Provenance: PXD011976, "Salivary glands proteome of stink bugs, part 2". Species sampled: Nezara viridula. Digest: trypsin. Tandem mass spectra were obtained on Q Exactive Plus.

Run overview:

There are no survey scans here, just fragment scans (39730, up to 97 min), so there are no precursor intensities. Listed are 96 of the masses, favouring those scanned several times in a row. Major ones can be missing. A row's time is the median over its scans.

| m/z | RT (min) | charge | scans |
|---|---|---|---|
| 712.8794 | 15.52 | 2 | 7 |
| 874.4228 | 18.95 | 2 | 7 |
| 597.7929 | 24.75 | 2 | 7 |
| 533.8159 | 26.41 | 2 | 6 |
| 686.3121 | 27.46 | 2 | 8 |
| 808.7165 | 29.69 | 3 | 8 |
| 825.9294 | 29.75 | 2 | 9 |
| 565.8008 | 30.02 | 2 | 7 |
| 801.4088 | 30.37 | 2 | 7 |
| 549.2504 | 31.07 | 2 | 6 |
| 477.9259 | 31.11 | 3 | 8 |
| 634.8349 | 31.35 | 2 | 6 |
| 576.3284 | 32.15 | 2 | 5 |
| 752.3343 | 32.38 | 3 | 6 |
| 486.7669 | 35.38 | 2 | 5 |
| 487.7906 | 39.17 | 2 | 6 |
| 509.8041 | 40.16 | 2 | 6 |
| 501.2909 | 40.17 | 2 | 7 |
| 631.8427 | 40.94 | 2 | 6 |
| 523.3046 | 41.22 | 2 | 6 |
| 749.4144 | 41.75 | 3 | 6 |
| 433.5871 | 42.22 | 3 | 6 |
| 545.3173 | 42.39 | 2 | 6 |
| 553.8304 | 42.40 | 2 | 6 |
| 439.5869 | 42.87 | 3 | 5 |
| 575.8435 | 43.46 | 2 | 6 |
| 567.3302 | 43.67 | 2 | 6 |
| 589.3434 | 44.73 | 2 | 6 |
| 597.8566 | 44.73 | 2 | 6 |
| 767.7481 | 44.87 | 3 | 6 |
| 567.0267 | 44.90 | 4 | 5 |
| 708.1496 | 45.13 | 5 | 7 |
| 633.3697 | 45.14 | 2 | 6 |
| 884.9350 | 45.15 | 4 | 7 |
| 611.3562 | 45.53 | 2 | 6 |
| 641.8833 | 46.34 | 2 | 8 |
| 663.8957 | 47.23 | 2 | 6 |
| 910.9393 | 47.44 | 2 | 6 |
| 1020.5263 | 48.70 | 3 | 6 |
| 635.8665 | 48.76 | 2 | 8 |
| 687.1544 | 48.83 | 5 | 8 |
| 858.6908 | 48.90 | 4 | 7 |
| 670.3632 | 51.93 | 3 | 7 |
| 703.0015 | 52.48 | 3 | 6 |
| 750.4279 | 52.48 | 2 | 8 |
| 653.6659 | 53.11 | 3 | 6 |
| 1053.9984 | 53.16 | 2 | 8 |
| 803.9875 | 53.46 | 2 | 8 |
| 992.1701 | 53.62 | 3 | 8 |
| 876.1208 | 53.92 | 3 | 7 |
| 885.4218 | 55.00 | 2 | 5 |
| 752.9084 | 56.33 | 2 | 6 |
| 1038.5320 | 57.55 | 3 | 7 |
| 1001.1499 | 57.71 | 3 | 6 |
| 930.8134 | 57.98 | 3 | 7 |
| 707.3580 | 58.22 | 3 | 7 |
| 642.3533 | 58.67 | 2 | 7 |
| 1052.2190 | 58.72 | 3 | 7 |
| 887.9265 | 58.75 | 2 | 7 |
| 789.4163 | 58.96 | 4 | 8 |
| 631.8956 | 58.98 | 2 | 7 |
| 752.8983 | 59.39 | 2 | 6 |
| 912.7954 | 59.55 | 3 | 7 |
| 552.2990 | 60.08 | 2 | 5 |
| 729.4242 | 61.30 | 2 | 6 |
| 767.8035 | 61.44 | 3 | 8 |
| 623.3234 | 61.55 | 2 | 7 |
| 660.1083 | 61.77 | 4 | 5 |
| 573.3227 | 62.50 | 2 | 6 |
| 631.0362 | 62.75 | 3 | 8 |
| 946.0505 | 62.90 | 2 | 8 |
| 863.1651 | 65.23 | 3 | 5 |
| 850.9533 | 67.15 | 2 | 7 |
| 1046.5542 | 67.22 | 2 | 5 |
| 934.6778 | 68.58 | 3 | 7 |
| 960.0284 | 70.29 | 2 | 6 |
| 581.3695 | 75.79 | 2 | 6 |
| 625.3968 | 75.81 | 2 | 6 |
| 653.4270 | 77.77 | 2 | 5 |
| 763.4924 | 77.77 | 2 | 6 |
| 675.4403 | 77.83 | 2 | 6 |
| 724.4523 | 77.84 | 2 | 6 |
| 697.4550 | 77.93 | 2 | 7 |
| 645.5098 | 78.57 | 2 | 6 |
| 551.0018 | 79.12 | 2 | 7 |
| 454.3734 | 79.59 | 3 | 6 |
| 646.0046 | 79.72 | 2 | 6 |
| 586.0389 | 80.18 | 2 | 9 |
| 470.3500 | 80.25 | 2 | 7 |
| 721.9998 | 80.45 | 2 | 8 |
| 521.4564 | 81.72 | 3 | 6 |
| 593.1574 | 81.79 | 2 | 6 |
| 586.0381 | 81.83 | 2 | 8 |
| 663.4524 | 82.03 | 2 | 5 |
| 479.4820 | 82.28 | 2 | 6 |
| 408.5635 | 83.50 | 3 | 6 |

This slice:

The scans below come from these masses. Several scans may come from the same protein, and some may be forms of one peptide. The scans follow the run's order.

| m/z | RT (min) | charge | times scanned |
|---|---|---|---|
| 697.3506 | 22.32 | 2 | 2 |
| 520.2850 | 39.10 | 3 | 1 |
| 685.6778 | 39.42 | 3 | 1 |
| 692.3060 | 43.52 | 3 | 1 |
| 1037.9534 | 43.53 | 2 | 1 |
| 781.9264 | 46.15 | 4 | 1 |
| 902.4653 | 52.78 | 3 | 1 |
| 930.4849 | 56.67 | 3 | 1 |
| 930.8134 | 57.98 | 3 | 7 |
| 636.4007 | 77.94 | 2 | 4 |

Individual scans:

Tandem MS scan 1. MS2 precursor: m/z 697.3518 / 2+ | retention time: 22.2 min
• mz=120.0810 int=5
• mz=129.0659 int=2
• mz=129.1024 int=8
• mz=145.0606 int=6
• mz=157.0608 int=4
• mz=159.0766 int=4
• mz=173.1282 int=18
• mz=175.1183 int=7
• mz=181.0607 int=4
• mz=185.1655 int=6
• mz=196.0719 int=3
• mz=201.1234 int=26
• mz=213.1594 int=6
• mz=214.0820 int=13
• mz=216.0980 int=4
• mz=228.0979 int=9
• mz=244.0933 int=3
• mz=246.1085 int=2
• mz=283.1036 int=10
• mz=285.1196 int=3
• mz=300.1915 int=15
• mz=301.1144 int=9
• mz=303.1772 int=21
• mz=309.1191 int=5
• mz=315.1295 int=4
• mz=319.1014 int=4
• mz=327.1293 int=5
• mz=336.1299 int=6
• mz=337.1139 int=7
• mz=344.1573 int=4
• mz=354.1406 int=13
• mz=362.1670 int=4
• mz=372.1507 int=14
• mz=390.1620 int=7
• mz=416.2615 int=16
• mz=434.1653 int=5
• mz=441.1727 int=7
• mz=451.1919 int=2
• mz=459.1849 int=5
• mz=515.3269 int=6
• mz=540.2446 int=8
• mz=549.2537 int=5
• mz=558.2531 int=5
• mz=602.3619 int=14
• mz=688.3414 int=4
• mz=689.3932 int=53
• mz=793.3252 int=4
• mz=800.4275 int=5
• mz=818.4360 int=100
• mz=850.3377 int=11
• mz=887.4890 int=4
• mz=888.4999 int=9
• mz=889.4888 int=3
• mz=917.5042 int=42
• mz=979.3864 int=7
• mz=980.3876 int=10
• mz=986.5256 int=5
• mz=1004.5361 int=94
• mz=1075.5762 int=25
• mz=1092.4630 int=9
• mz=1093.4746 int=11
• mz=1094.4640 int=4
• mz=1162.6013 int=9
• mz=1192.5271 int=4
Shortlist:
1. GSSSASVESSVIGAR, very high
Peak identities:
  818.4360 y8+
  1004.5361 y10+
  689.3932 y7+
  917.5042 y9+
  1075.5762 y11+
  303.1772 y3+
  416.2615 y4+
  300.1915 internal-SVI
  602.3619 y6+
  372.1507 b5-H2O+
  214.0820 b3-H2O+
  1162.6013 y12+
  228.0979 internal-SSA-H2O
  301.1144 b4-H2O+
  175.1183 y1+
  390.1620 b5+
  185.1655 internal-VI-CO
  145.0606 b2+
  515.3269 y5+
  213.1594 internal-VI
  459.1849 b6-H2O+
  986.5256 y10-H2O+
  800.4275 y8-H2O+
  558.2531 b7-H2O+
  688.3414 precursor-H2O++
  362.1670 a5+
  159.0766 internal-SA
  246.1085 internal-SSA
  129.0659 internal-GA

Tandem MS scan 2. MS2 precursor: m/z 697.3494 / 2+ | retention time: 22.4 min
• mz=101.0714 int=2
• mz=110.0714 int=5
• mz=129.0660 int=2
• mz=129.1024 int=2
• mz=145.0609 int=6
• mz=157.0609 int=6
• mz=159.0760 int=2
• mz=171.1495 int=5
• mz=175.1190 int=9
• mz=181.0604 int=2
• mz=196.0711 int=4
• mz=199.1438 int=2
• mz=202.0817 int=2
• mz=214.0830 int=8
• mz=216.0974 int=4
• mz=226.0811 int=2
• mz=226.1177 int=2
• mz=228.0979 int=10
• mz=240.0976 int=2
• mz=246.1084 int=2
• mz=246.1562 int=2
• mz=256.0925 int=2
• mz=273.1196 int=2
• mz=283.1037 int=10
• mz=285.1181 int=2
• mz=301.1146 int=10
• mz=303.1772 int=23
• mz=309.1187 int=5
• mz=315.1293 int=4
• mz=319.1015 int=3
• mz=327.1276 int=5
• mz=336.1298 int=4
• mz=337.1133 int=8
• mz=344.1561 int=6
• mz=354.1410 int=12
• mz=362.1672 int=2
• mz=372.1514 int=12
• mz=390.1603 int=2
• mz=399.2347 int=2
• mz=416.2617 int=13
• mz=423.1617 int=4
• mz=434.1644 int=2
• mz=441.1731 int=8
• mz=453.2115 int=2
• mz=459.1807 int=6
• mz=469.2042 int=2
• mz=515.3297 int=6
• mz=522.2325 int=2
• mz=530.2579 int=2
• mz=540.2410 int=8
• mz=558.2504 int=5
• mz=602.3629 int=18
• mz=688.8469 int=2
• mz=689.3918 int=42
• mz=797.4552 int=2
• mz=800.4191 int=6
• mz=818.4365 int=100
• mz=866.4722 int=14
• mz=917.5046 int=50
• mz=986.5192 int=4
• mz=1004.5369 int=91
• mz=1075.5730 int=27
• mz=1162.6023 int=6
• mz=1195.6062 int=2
The same precursor as scan 1 and at about the same time. Recurring here: that scan's y5+, y6+, y7+, y8+, y9+, y10+, y11+ and y12+.
Shortlist:
1. GSSSASVESSVIGAR, very high
Peak identities:
  818.4365 y8+
  1004.5369 y10+
  917.5046 y9+
  689.3918 y7+
  1075.5730 y11+
  303.1772 y3+
  602.3629 y6+
  416.2617 y4+
  372.1514 b5-H2O+
  301.1146 b4-H2O+
  228.0979 internal-SSA-H2O
  175.1190 y1+
  214.0830 b3-H2O+
  145.0609 b2+
  1162.6023 y12+
  515.3297 y5+
  459.1807 b6-H2O+
  800.4191 y8-H2O+
  558.2504 b7-H2O+
  986.5192 y10-H2O+
  390.1603 b5+
  362.1672 a5+
  246.1562 y2+
  101.0714 internal-GA-CO
  159.0760 internal-SA
  246.1084 internal-SSA
  399.2347 y4-NH3+
  129.0660 internal-GA

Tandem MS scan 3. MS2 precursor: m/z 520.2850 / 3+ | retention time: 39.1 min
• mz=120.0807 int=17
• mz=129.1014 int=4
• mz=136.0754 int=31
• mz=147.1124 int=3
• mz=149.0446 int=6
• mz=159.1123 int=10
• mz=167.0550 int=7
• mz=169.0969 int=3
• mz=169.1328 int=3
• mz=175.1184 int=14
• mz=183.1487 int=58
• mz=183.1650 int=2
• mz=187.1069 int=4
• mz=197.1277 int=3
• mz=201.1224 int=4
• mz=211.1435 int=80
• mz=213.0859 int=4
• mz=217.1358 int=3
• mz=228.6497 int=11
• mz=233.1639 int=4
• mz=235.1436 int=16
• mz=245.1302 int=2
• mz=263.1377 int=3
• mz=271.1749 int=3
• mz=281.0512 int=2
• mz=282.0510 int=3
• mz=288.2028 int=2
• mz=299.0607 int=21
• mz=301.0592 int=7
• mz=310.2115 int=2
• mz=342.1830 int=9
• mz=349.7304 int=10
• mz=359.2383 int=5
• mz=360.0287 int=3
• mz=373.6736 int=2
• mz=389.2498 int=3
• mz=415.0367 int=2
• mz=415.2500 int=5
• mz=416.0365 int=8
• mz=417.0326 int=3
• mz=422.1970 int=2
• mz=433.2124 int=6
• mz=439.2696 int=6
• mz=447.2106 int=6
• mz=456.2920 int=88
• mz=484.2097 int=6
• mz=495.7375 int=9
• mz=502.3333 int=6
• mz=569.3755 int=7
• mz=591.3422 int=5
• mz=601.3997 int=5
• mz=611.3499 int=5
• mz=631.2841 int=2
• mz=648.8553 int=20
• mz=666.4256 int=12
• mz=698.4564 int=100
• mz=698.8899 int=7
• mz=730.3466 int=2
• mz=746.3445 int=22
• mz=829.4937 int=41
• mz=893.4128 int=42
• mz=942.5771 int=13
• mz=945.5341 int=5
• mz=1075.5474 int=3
Shortlist:
1. YVDRPDFPLPAIR, very high
Peak identities:
  456.2920 y4+
  211.1435 internal-PL
  183.1487 internal-PL-CO
  893.4128 b7+
  136.0754 imm. Y
  746.3445 b6+
  648.8553 y11++
  120.0807 imm. F
  235.1436 a2+
  175.1184 y1+
  666.4256 y6+
  228.6497 y4++
  495.7375 b8++
  569.3755 y5+
  439.2696 y4-NH3+
  447.2106 b7++
  591.3422 y10++
  359.2383 y3+
  213.0859 internal-PD
  271.1749 y2-NH3+
  169.0969 internal-PA
  263.1377 b2+
  288.2028 y2+
  245.1302 b2-H2O+
  373.6736 b6++

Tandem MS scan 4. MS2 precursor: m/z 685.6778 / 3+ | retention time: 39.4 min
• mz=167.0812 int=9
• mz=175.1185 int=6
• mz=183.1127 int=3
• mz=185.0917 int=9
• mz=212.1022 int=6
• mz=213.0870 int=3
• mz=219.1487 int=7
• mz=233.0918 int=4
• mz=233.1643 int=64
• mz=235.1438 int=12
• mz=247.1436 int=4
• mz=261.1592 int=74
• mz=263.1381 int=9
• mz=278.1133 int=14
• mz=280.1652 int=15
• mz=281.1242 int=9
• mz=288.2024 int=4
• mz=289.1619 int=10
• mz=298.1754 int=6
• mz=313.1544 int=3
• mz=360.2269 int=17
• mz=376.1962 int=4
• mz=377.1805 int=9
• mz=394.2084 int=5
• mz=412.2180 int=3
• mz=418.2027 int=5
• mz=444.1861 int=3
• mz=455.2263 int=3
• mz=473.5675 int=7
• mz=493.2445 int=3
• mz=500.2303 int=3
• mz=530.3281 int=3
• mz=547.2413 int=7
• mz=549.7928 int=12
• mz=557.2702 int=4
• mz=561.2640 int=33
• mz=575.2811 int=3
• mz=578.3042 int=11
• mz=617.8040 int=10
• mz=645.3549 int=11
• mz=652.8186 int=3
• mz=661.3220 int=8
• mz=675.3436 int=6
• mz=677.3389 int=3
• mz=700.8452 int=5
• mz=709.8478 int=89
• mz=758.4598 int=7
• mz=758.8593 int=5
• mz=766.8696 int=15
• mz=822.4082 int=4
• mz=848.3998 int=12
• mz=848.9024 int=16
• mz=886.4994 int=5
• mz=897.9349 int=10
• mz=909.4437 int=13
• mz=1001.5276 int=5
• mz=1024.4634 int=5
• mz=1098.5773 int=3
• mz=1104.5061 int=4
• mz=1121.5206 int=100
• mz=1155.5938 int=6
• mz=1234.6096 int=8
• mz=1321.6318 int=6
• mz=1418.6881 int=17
Shortlist:
1. LFVYNPSLPDSFKEENR, very high
Peak identities:
  1121.5206 y9+
  709.8478 y12++
  261.1592 b2+
  233.1643 a2+
  561.2640 y9++
  1418.6881 y12+
  360.2269 b3+
  848.9024 y14++ isotope
  766.8696 y13++
  280.1652 internal-PSL-H2O
  278.1133 internal-YN
  909.4437 y7+
  848.3998 y14++
  235.1438 internal-VY-CO
  617.8040 y10++
  897.9349 y15++
  289.1619 y2+
  167.0812 internal-PS-H2O
  377.1805 internal-VYN
  263.1381 internal-VY
  185.0917 internal-PS
  661.3220 y11++
  1234.6096 y10+
  547.2413 y4+
  219.1487 internal-FV-CO
  298.1754 internal-PSL
  212.1022 internal-NP
  1321.6318 y11+
  675.3436 y5+
  175.1185 y1+
  1024.4634 y8+
  418.2027 y3+
  700.8452 y12-H2O++
  247.1436 internal-FV
  822.4082 y6+
  213.0870 internal-PD
  455.2263 y7++
  575.2811 internal-PDSFK
  412.2180 internal-NPSL
Probably mixed in: DTGPDQLDEILR [z=2] - y2+ 288.2024, y4+ 530.3281, y5+ 645.3549, y7+ 886.4994, y8+ 1001.5276, y9+ 1098.5773, y10+ 1155.5938

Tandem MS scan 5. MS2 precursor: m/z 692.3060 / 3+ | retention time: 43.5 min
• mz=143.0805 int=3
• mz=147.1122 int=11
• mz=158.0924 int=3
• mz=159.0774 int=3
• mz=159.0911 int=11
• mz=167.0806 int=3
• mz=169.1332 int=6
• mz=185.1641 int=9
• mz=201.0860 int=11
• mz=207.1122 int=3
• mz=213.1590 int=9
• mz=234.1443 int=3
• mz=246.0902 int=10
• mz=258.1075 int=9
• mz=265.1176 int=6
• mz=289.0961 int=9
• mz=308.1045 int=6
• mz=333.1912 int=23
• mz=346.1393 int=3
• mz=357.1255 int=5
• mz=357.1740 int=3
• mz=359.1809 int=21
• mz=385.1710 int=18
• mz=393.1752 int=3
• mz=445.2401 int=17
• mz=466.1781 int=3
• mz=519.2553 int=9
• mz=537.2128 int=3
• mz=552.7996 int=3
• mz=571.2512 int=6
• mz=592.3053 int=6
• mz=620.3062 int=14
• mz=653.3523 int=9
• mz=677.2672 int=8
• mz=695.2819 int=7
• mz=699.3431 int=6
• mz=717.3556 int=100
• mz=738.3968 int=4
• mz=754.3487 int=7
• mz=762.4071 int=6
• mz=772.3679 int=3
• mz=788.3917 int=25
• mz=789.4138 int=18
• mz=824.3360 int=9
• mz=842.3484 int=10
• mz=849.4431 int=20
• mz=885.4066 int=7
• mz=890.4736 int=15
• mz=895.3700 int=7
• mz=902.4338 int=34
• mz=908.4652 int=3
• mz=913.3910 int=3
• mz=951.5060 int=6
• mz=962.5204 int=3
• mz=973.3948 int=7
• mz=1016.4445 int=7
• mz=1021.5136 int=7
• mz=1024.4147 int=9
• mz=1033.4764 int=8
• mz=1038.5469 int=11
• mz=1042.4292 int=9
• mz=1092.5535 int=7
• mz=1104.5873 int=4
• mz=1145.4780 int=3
Shortlist:
1. ASFC[Carbamidomethyl]QTFAEMNAPTGEWK, very high
Peak identities:
  717.3556 y6+
  902.4338 y8+
  788.3917 y7+
  333.1912 y2+
  359.1809 y6++
  385.1710 internal-PTGE
  620.3062 y5+
  159.0911 imm. W
  147.1122 y1+
  201.0860 internal-AE
  246.0902 internal-MN
  842.3484 b7+
  519.2553 y4+
  824.3360 b7-H2O+
  289.0961 internal-C[Carbamidomethyl]Q
  1042.4292 b9+
  1024.4147 b9-H2O+
  1033.4764 y9+
  677.2672 b6-H2O+
  695.2819 b6+
  1016.4445 y9-NH3+
  885.4066 y8-NH3+
  895.3700 b8-H2O+
  699.3431 y6-H2O+
  308.1045 internal-FC[Carbamidomethyl]
  571.2512 internal-PTGEW
  913.3910 b8+
  466.1781 b4+
  159.0774 b2+
  537.2128 internal-FC[Carbamidomethyl]QT

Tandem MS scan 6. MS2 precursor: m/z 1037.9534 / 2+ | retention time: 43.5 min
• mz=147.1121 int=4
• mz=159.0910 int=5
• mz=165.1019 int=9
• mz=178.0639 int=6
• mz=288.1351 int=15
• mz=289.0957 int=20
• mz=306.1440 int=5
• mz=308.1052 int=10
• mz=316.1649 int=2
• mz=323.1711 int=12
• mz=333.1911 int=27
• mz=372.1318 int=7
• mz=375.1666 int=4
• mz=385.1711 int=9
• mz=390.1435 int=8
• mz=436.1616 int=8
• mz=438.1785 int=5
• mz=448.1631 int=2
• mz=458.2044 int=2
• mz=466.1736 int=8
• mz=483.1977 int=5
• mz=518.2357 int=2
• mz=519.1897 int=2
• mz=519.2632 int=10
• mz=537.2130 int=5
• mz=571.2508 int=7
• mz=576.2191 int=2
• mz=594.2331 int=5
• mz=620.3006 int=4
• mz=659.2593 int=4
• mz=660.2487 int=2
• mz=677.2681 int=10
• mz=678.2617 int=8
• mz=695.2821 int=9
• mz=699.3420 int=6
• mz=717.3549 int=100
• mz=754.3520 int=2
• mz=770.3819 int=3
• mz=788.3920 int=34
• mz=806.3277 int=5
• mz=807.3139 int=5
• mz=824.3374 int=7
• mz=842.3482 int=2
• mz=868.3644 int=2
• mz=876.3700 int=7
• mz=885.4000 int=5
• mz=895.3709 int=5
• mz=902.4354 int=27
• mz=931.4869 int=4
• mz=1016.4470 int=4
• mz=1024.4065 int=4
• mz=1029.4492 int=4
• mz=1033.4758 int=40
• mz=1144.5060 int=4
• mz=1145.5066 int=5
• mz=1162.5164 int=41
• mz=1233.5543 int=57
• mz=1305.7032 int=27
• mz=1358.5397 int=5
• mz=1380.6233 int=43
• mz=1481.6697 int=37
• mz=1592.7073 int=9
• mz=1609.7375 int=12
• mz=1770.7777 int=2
The same neutral mass as scan 5, at another charge and at about the same time. Recurring here: that scan's b7+, y1+, y2+, y5+, y6+, y7+, y8+ and y9+.
Shortlist:
1. ASFC[Carbamidomethyl]QTFAEMNAPTGEWK, very high
Peak identities:
  717.3549 y6+
  1233.5543 y11+
  1380.6233 y12+
  1162.5164 y10+
  1033.4758 y9+
  1481.6697 y13+
  788.3920 y7+
  333.1911 y2+
  902.4354 y8+
  289.0957 internal-C[Carbamidomethyl]Q
  288.1351 b3-H2O+
  1609.7375 y14+
  677.2681 b6-H2O+
  308.1052 internal-FC[Carbamidomethyl]
  1592.7073 y14-NH3+
  695.2821 b6+
  385.1711 internal-PTGE
  466.1736 b4+
  436.1616 internal-FC[Carbamidomethyl]Q
  390.1435 internal-C[Carbamidomethyl]QT
  372.1318 internal-C[Carbamidomethyl]QT-H2O
  824.3374 b7-H2O+
  571.2508 internal-PTGEW
  876.3700 y15-H2O++
  699.3420 y6-H2O+
  159.0910 imm. W
  1358.5397 b12+
  895.3709 b8-H2O+
  594.2331 b5+
  1145.5066 y10-H2O+ isotope
  438.1785 a4+
  306.1440 b3+
  537.2130 internal-FC[Carbamidomethyl]QT
  1144.5060 y10-H2O+
  620.3006 y5+
  147.1121 y1+
  1016.4470 y9-NH3+
  770.3819 y7-H2O+
  842.3482 b7+
  316.1649 y2-NH3+
  576.2191 b5-H2O+
  448.1631 b4-H2O+

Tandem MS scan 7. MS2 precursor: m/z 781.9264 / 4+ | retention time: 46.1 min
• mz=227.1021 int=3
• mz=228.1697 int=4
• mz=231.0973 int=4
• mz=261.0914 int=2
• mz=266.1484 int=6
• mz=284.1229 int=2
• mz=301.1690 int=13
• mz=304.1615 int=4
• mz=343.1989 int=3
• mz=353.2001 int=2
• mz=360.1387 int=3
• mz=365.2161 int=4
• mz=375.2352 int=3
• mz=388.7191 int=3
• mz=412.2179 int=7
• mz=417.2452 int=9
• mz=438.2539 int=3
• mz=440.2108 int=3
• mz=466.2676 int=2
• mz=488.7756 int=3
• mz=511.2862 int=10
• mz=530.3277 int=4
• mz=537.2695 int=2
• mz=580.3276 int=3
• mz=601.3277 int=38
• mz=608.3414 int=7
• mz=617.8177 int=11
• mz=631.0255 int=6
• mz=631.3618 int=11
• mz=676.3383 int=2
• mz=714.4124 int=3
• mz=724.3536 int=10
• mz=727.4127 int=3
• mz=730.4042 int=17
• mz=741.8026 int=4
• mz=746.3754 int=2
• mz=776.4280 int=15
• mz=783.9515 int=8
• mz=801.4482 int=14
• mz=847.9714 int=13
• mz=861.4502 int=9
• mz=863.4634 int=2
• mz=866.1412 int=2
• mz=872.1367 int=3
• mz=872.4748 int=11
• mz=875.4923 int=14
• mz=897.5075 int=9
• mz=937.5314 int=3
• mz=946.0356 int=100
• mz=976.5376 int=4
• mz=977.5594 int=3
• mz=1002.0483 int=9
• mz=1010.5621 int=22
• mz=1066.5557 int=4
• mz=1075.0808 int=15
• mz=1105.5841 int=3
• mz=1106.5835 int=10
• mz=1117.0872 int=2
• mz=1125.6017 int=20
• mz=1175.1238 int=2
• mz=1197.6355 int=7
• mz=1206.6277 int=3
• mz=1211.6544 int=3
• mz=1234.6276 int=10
Shortlist:
1. VKDPAPPAVTEEPVEIRPEGVLSLPELSR, very high
Peak identities:
  946.0356 y17++
  601.3277 y5+
  1010.5621 y18++
  1125.6017 y20++
  1075.0808 y19++
  776.4280 b8+
  801.4482 y7+
  875.4923 b9+
  301.1690 y5++
  847.9714 y15++
  631.3618 y17+++ isotope
  617.8177 b12++
  1234.6276 b12+
  511.2862 b5+
  1002.0483 y18-NH3++
  897.5075 y16++
  1197.6355 b23-NH3++
  412.2179 internal-KDPA
  608.3414 b6+
  631.0255 y17+++
  266.1484 internal-PAP
  228.1697 b2+
  365.2161 internal-PPAV
  231.0973 internal-TE
  976.5376 b10+
  1066.5557 y19-NH3++
  360.1387 internal-TEE
  937.5314 y17-NH3++
  488.7756 b10++
  375.2352 y3+
  1105.5841 b11+
  388.7191 b8++
  343.1989 b3+
  872.1367 y24+++
  1206.6277 a12+
  227.1021 internal-EP
  438.2539 b9++
  714.4124 y6+
  1175.1238 y21++
  284.1229 internal-DPA
  1117.0872 y20-NH3++
  353.2001 b7++
  466.2676 internal-PPAVT

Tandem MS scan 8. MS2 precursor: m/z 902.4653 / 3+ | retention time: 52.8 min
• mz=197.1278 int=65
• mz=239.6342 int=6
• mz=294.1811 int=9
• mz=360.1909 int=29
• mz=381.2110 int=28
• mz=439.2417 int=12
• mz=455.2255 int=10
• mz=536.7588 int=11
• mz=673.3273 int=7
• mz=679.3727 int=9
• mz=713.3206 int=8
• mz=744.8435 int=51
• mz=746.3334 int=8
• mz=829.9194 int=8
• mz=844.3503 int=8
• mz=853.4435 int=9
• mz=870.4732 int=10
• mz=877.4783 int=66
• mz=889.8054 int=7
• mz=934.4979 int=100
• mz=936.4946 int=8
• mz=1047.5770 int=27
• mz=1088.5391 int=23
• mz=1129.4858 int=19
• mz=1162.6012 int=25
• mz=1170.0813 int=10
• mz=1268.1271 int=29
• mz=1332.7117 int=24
Shortlist:
1. AVPVYPSLHDYMGLDLGPTGQLSFK, high
Peak identities:
  934.4979 y9+
  877.4783 y8+
  197.1278 internal-VP
  1268.1271 y23++
  360.1909 internal-PVY
  381.2110 y3+
  1047.5770 y10+
  1162.6012 y11+
  1332.7117 y13+
  1088.5391 y20++
  439.2417 y8++
  1170.0813 y21++
  679.3727 y6+
  294.1811 y2+
  713.3206 internal-PSLHDY

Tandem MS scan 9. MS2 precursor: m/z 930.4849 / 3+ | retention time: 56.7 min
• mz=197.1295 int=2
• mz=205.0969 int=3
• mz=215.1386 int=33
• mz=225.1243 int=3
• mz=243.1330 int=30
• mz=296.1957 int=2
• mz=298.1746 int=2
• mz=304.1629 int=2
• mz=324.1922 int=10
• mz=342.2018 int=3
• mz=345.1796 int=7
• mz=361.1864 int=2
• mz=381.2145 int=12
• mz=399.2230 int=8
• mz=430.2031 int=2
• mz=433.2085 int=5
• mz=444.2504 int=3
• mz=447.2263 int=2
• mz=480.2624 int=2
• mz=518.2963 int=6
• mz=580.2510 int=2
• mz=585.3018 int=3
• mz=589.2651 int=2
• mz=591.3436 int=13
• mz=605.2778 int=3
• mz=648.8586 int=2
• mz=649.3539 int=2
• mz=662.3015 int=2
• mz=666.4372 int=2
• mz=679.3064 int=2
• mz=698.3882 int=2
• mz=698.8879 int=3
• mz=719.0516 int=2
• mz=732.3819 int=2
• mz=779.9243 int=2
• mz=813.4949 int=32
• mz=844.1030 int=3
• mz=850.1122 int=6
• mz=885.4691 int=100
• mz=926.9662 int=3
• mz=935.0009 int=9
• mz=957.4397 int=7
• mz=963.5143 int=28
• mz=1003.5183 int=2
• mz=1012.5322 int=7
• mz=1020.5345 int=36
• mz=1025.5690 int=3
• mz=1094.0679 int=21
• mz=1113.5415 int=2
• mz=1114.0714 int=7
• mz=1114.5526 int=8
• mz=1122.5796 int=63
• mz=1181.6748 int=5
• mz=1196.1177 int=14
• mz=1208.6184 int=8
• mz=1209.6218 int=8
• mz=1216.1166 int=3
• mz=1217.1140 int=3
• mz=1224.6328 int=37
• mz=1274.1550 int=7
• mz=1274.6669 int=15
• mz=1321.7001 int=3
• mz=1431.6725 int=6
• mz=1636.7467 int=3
Relative to scan 3, the neutral mass is about 1230.60 Da heavier. Recurring here: that scan's y6+, y10++ and y11++.
Shortlist:
1. EIVGFGFNGVPNYVDRPDFPLPAIR, very high
Peak identities:
  885.4691 y15++
  1122.5796 y20++
  1224.6328 y22++
  215.1386 a2+
  813.4949 y7+
  243.1330 b2+
  963.5143 y17++
  1094.0679 y19++
  1274.6669 y23++ isotope
  1196.1177 y21++
  591.3436 y10++
  381.2145 b4-H2O+
  324.1922 b3-H2O+
  935.0009 y16++
  399.2230 b4+
  1114.0714 y20-NH3++
  1274.1550 y23++
  1181.6748 y10+
  1321.7001 y24-H2O++
  1216.1166 b22++
  342.2018 b3+
  205.0969 internal-GF
  225.1243 b2-H2O+
  1025.5690 y9+
  698.8879 y12++ isotope
  585.3018 b6-H2O+
  666.4372 y6+
  197.1295 internal-VP
  589.2651 internal-PNYVD
  698.3882 y12++
  648.8586 y11++
  779.9243 y13++
  304.1629 internal-VGF
  361.1864 internal-VGFG

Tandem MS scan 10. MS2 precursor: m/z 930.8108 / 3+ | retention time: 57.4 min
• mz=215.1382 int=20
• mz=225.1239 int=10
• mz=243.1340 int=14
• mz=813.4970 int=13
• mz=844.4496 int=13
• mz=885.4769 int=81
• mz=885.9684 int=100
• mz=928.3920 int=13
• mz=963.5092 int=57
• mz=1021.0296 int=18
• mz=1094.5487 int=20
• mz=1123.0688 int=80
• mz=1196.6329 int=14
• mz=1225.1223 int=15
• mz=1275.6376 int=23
Relative to scan 9, this peptide measures about 0.98 Da heavier. Shared peaks include scan 9's b2+, y7+, y15++ and y17++. Moved by the same mass, divided by the ion's charge: that scan's y19++ to 1094.5487, y20++ to 1123.0688, y22++ to 1225.1223.
Shortlist:
1. EIVGFGFN[Deamidated]GVPNYVDRPDFPLPAIR, high
Peak identities:
  885.4769 y15++
  1123.0688 y20++
  963.5092 y17++
  1094.5487 y19++
  215.1382 a2+
  1021.0296 y18++
  1225.1223 y22++
  243.1340 b2+
  813.4970 y7+
  225.1239 b2-H2O+

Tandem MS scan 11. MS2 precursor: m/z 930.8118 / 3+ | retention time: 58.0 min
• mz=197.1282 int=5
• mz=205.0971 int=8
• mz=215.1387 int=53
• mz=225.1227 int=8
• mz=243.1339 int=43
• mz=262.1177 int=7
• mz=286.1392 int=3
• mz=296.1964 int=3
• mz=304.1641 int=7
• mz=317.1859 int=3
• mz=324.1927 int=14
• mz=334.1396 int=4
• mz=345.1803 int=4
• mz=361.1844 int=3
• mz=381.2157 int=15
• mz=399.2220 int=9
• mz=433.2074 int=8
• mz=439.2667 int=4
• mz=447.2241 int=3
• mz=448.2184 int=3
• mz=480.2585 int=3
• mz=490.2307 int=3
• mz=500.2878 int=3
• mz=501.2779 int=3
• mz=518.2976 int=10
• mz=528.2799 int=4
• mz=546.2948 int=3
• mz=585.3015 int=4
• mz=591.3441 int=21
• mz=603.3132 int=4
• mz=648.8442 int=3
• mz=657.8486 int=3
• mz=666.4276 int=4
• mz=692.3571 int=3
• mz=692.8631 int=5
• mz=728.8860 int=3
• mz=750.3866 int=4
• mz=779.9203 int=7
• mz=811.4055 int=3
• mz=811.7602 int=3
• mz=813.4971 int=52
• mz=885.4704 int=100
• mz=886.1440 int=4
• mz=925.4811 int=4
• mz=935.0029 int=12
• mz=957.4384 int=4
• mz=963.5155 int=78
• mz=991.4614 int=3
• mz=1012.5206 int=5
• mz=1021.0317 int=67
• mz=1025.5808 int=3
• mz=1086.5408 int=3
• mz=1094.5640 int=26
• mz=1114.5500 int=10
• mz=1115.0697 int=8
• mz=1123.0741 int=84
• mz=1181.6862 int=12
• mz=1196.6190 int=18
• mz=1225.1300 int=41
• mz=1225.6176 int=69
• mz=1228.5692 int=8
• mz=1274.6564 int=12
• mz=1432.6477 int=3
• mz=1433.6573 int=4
Same precursor as scan 10. Recurring here: scan 10's b2+, y7+, y15++, y17++, y18++, y19++, y20++ and y22++.
Shortlist:
1. EIVGFGFN[Deamidated]GVPNYVDRPDFPLPAIR, very high
Peak identities:
  885.4704 y15++
  1123.0741 y20++
  963.5155 y17++
  1021.0317 y18++
  215.1387 a2+
  813.4971 y7+
  243.1339 b2+
  1225.1300 y22++
  1094.5640 y19++
  591.3441 y10++
  1196.6190 y21++
  381.2157 b4-H2O+
  324.1927 b3-H2O+
  1274.6564 y23++
  935.0029 y16++
  1181.6862 y10+
  1114.5500 y20-NH3++
  518.2976 a5+
  399.2220 b4+
  225.1227 b2-H2O+
  205.0971 internal-GF
  262.1177 internal-GFG
  779.9203 y13++
  304.1641 internal-VGF
  1012.5206 y18-NH3++
  197.1282 internal-VP
  528.2799 b5-H2O+
  666.4276 y6+
  603.3132 b6+
  585.3015 b6-H2O+
  750.3866 b7+
  439.2667 y4-NH3+
  1025.5808 y9+
  546.2948 b5+
  361.1844 internal-VGFG

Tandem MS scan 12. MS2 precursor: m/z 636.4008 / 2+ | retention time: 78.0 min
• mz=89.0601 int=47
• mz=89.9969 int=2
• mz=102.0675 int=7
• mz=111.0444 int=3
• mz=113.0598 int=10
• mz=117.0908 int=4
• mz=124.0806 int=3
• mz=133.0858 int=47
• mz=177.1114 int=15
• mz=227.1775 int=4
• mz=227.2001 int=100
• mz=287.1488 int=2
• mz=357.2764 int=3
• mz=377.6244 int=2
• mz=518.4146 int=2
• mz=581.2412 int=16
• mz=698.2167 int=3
Shortlist: not identified

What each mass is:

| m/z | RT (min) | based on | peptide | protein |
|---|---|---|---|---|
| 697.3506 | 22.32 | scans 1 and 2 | GSSSASVESSVIGAR | Cytochrome c oxidase subunit 4 (A0A9P0EA43) |
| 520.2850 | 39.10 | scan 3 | YVDRPDFPLPAIR | Cytochrome c oxidase subunit 4 (A0A9P0EA43) |
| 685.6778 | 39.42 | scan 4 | LFVYNPSLPDSFKEENR | Cytochrome c oxidase subunit 4 (A0A9P0EA43) |
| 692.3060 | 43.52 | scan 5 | ASFC[Carbamidomethyl]QTFAEMNAPTGEWK | Cytochrome c oxidase subunit 4 (A0A9P0EA43) |
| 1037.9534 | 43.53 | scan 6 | ASFC[Carbamidomethyl]QTFAEMNAPTGEWK | Cytochrome c oxidase subunit 4 (A0A9P0EA43) |
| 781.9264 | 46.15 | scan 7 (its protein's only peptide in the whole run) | VKDPAPPAVTEEPVEIRPEGVLSLPELSR | RETREG1-3/ARL6IP-like N-terminal reticulon-homology domain-containing protein (A0A9P0H8P3) (rests on one peptide) |
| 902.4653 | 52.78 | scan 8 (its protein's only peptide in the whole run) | AVPVYPSLHDYMGLDLGPTGQLSFK | PDZ domain-containing protein (A0A9P0MNQ6) (rests on one peptide) |
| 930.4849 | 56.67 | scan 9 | EIVGFGFNGVPNYVDRPDFPLPAIR | Cytochrome c oxidase subunit 4 (A0A9P0EA43) |
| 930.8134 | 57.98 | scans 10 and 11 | EIVGFGFN[Deamidated]GVPNYVDRPDFPLPAIR | Cytochrome c oxidase subunit 4 (A0A9P0EA43) |
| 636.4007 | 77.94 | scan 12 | probably an ethoxylated polymer, one of a series with steps of C2H4O | - |

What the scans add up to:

- Scans 1, 2, 3, 4, 5, 6, 9, 10 and 11: 5 peptides of Cytochrome c oxidase subunit 4 (NEZAVI_LOCUS3467, A0A9P0EA43). These scans cover residues 17-56, 89-106 and 128-144 of its 174 residues.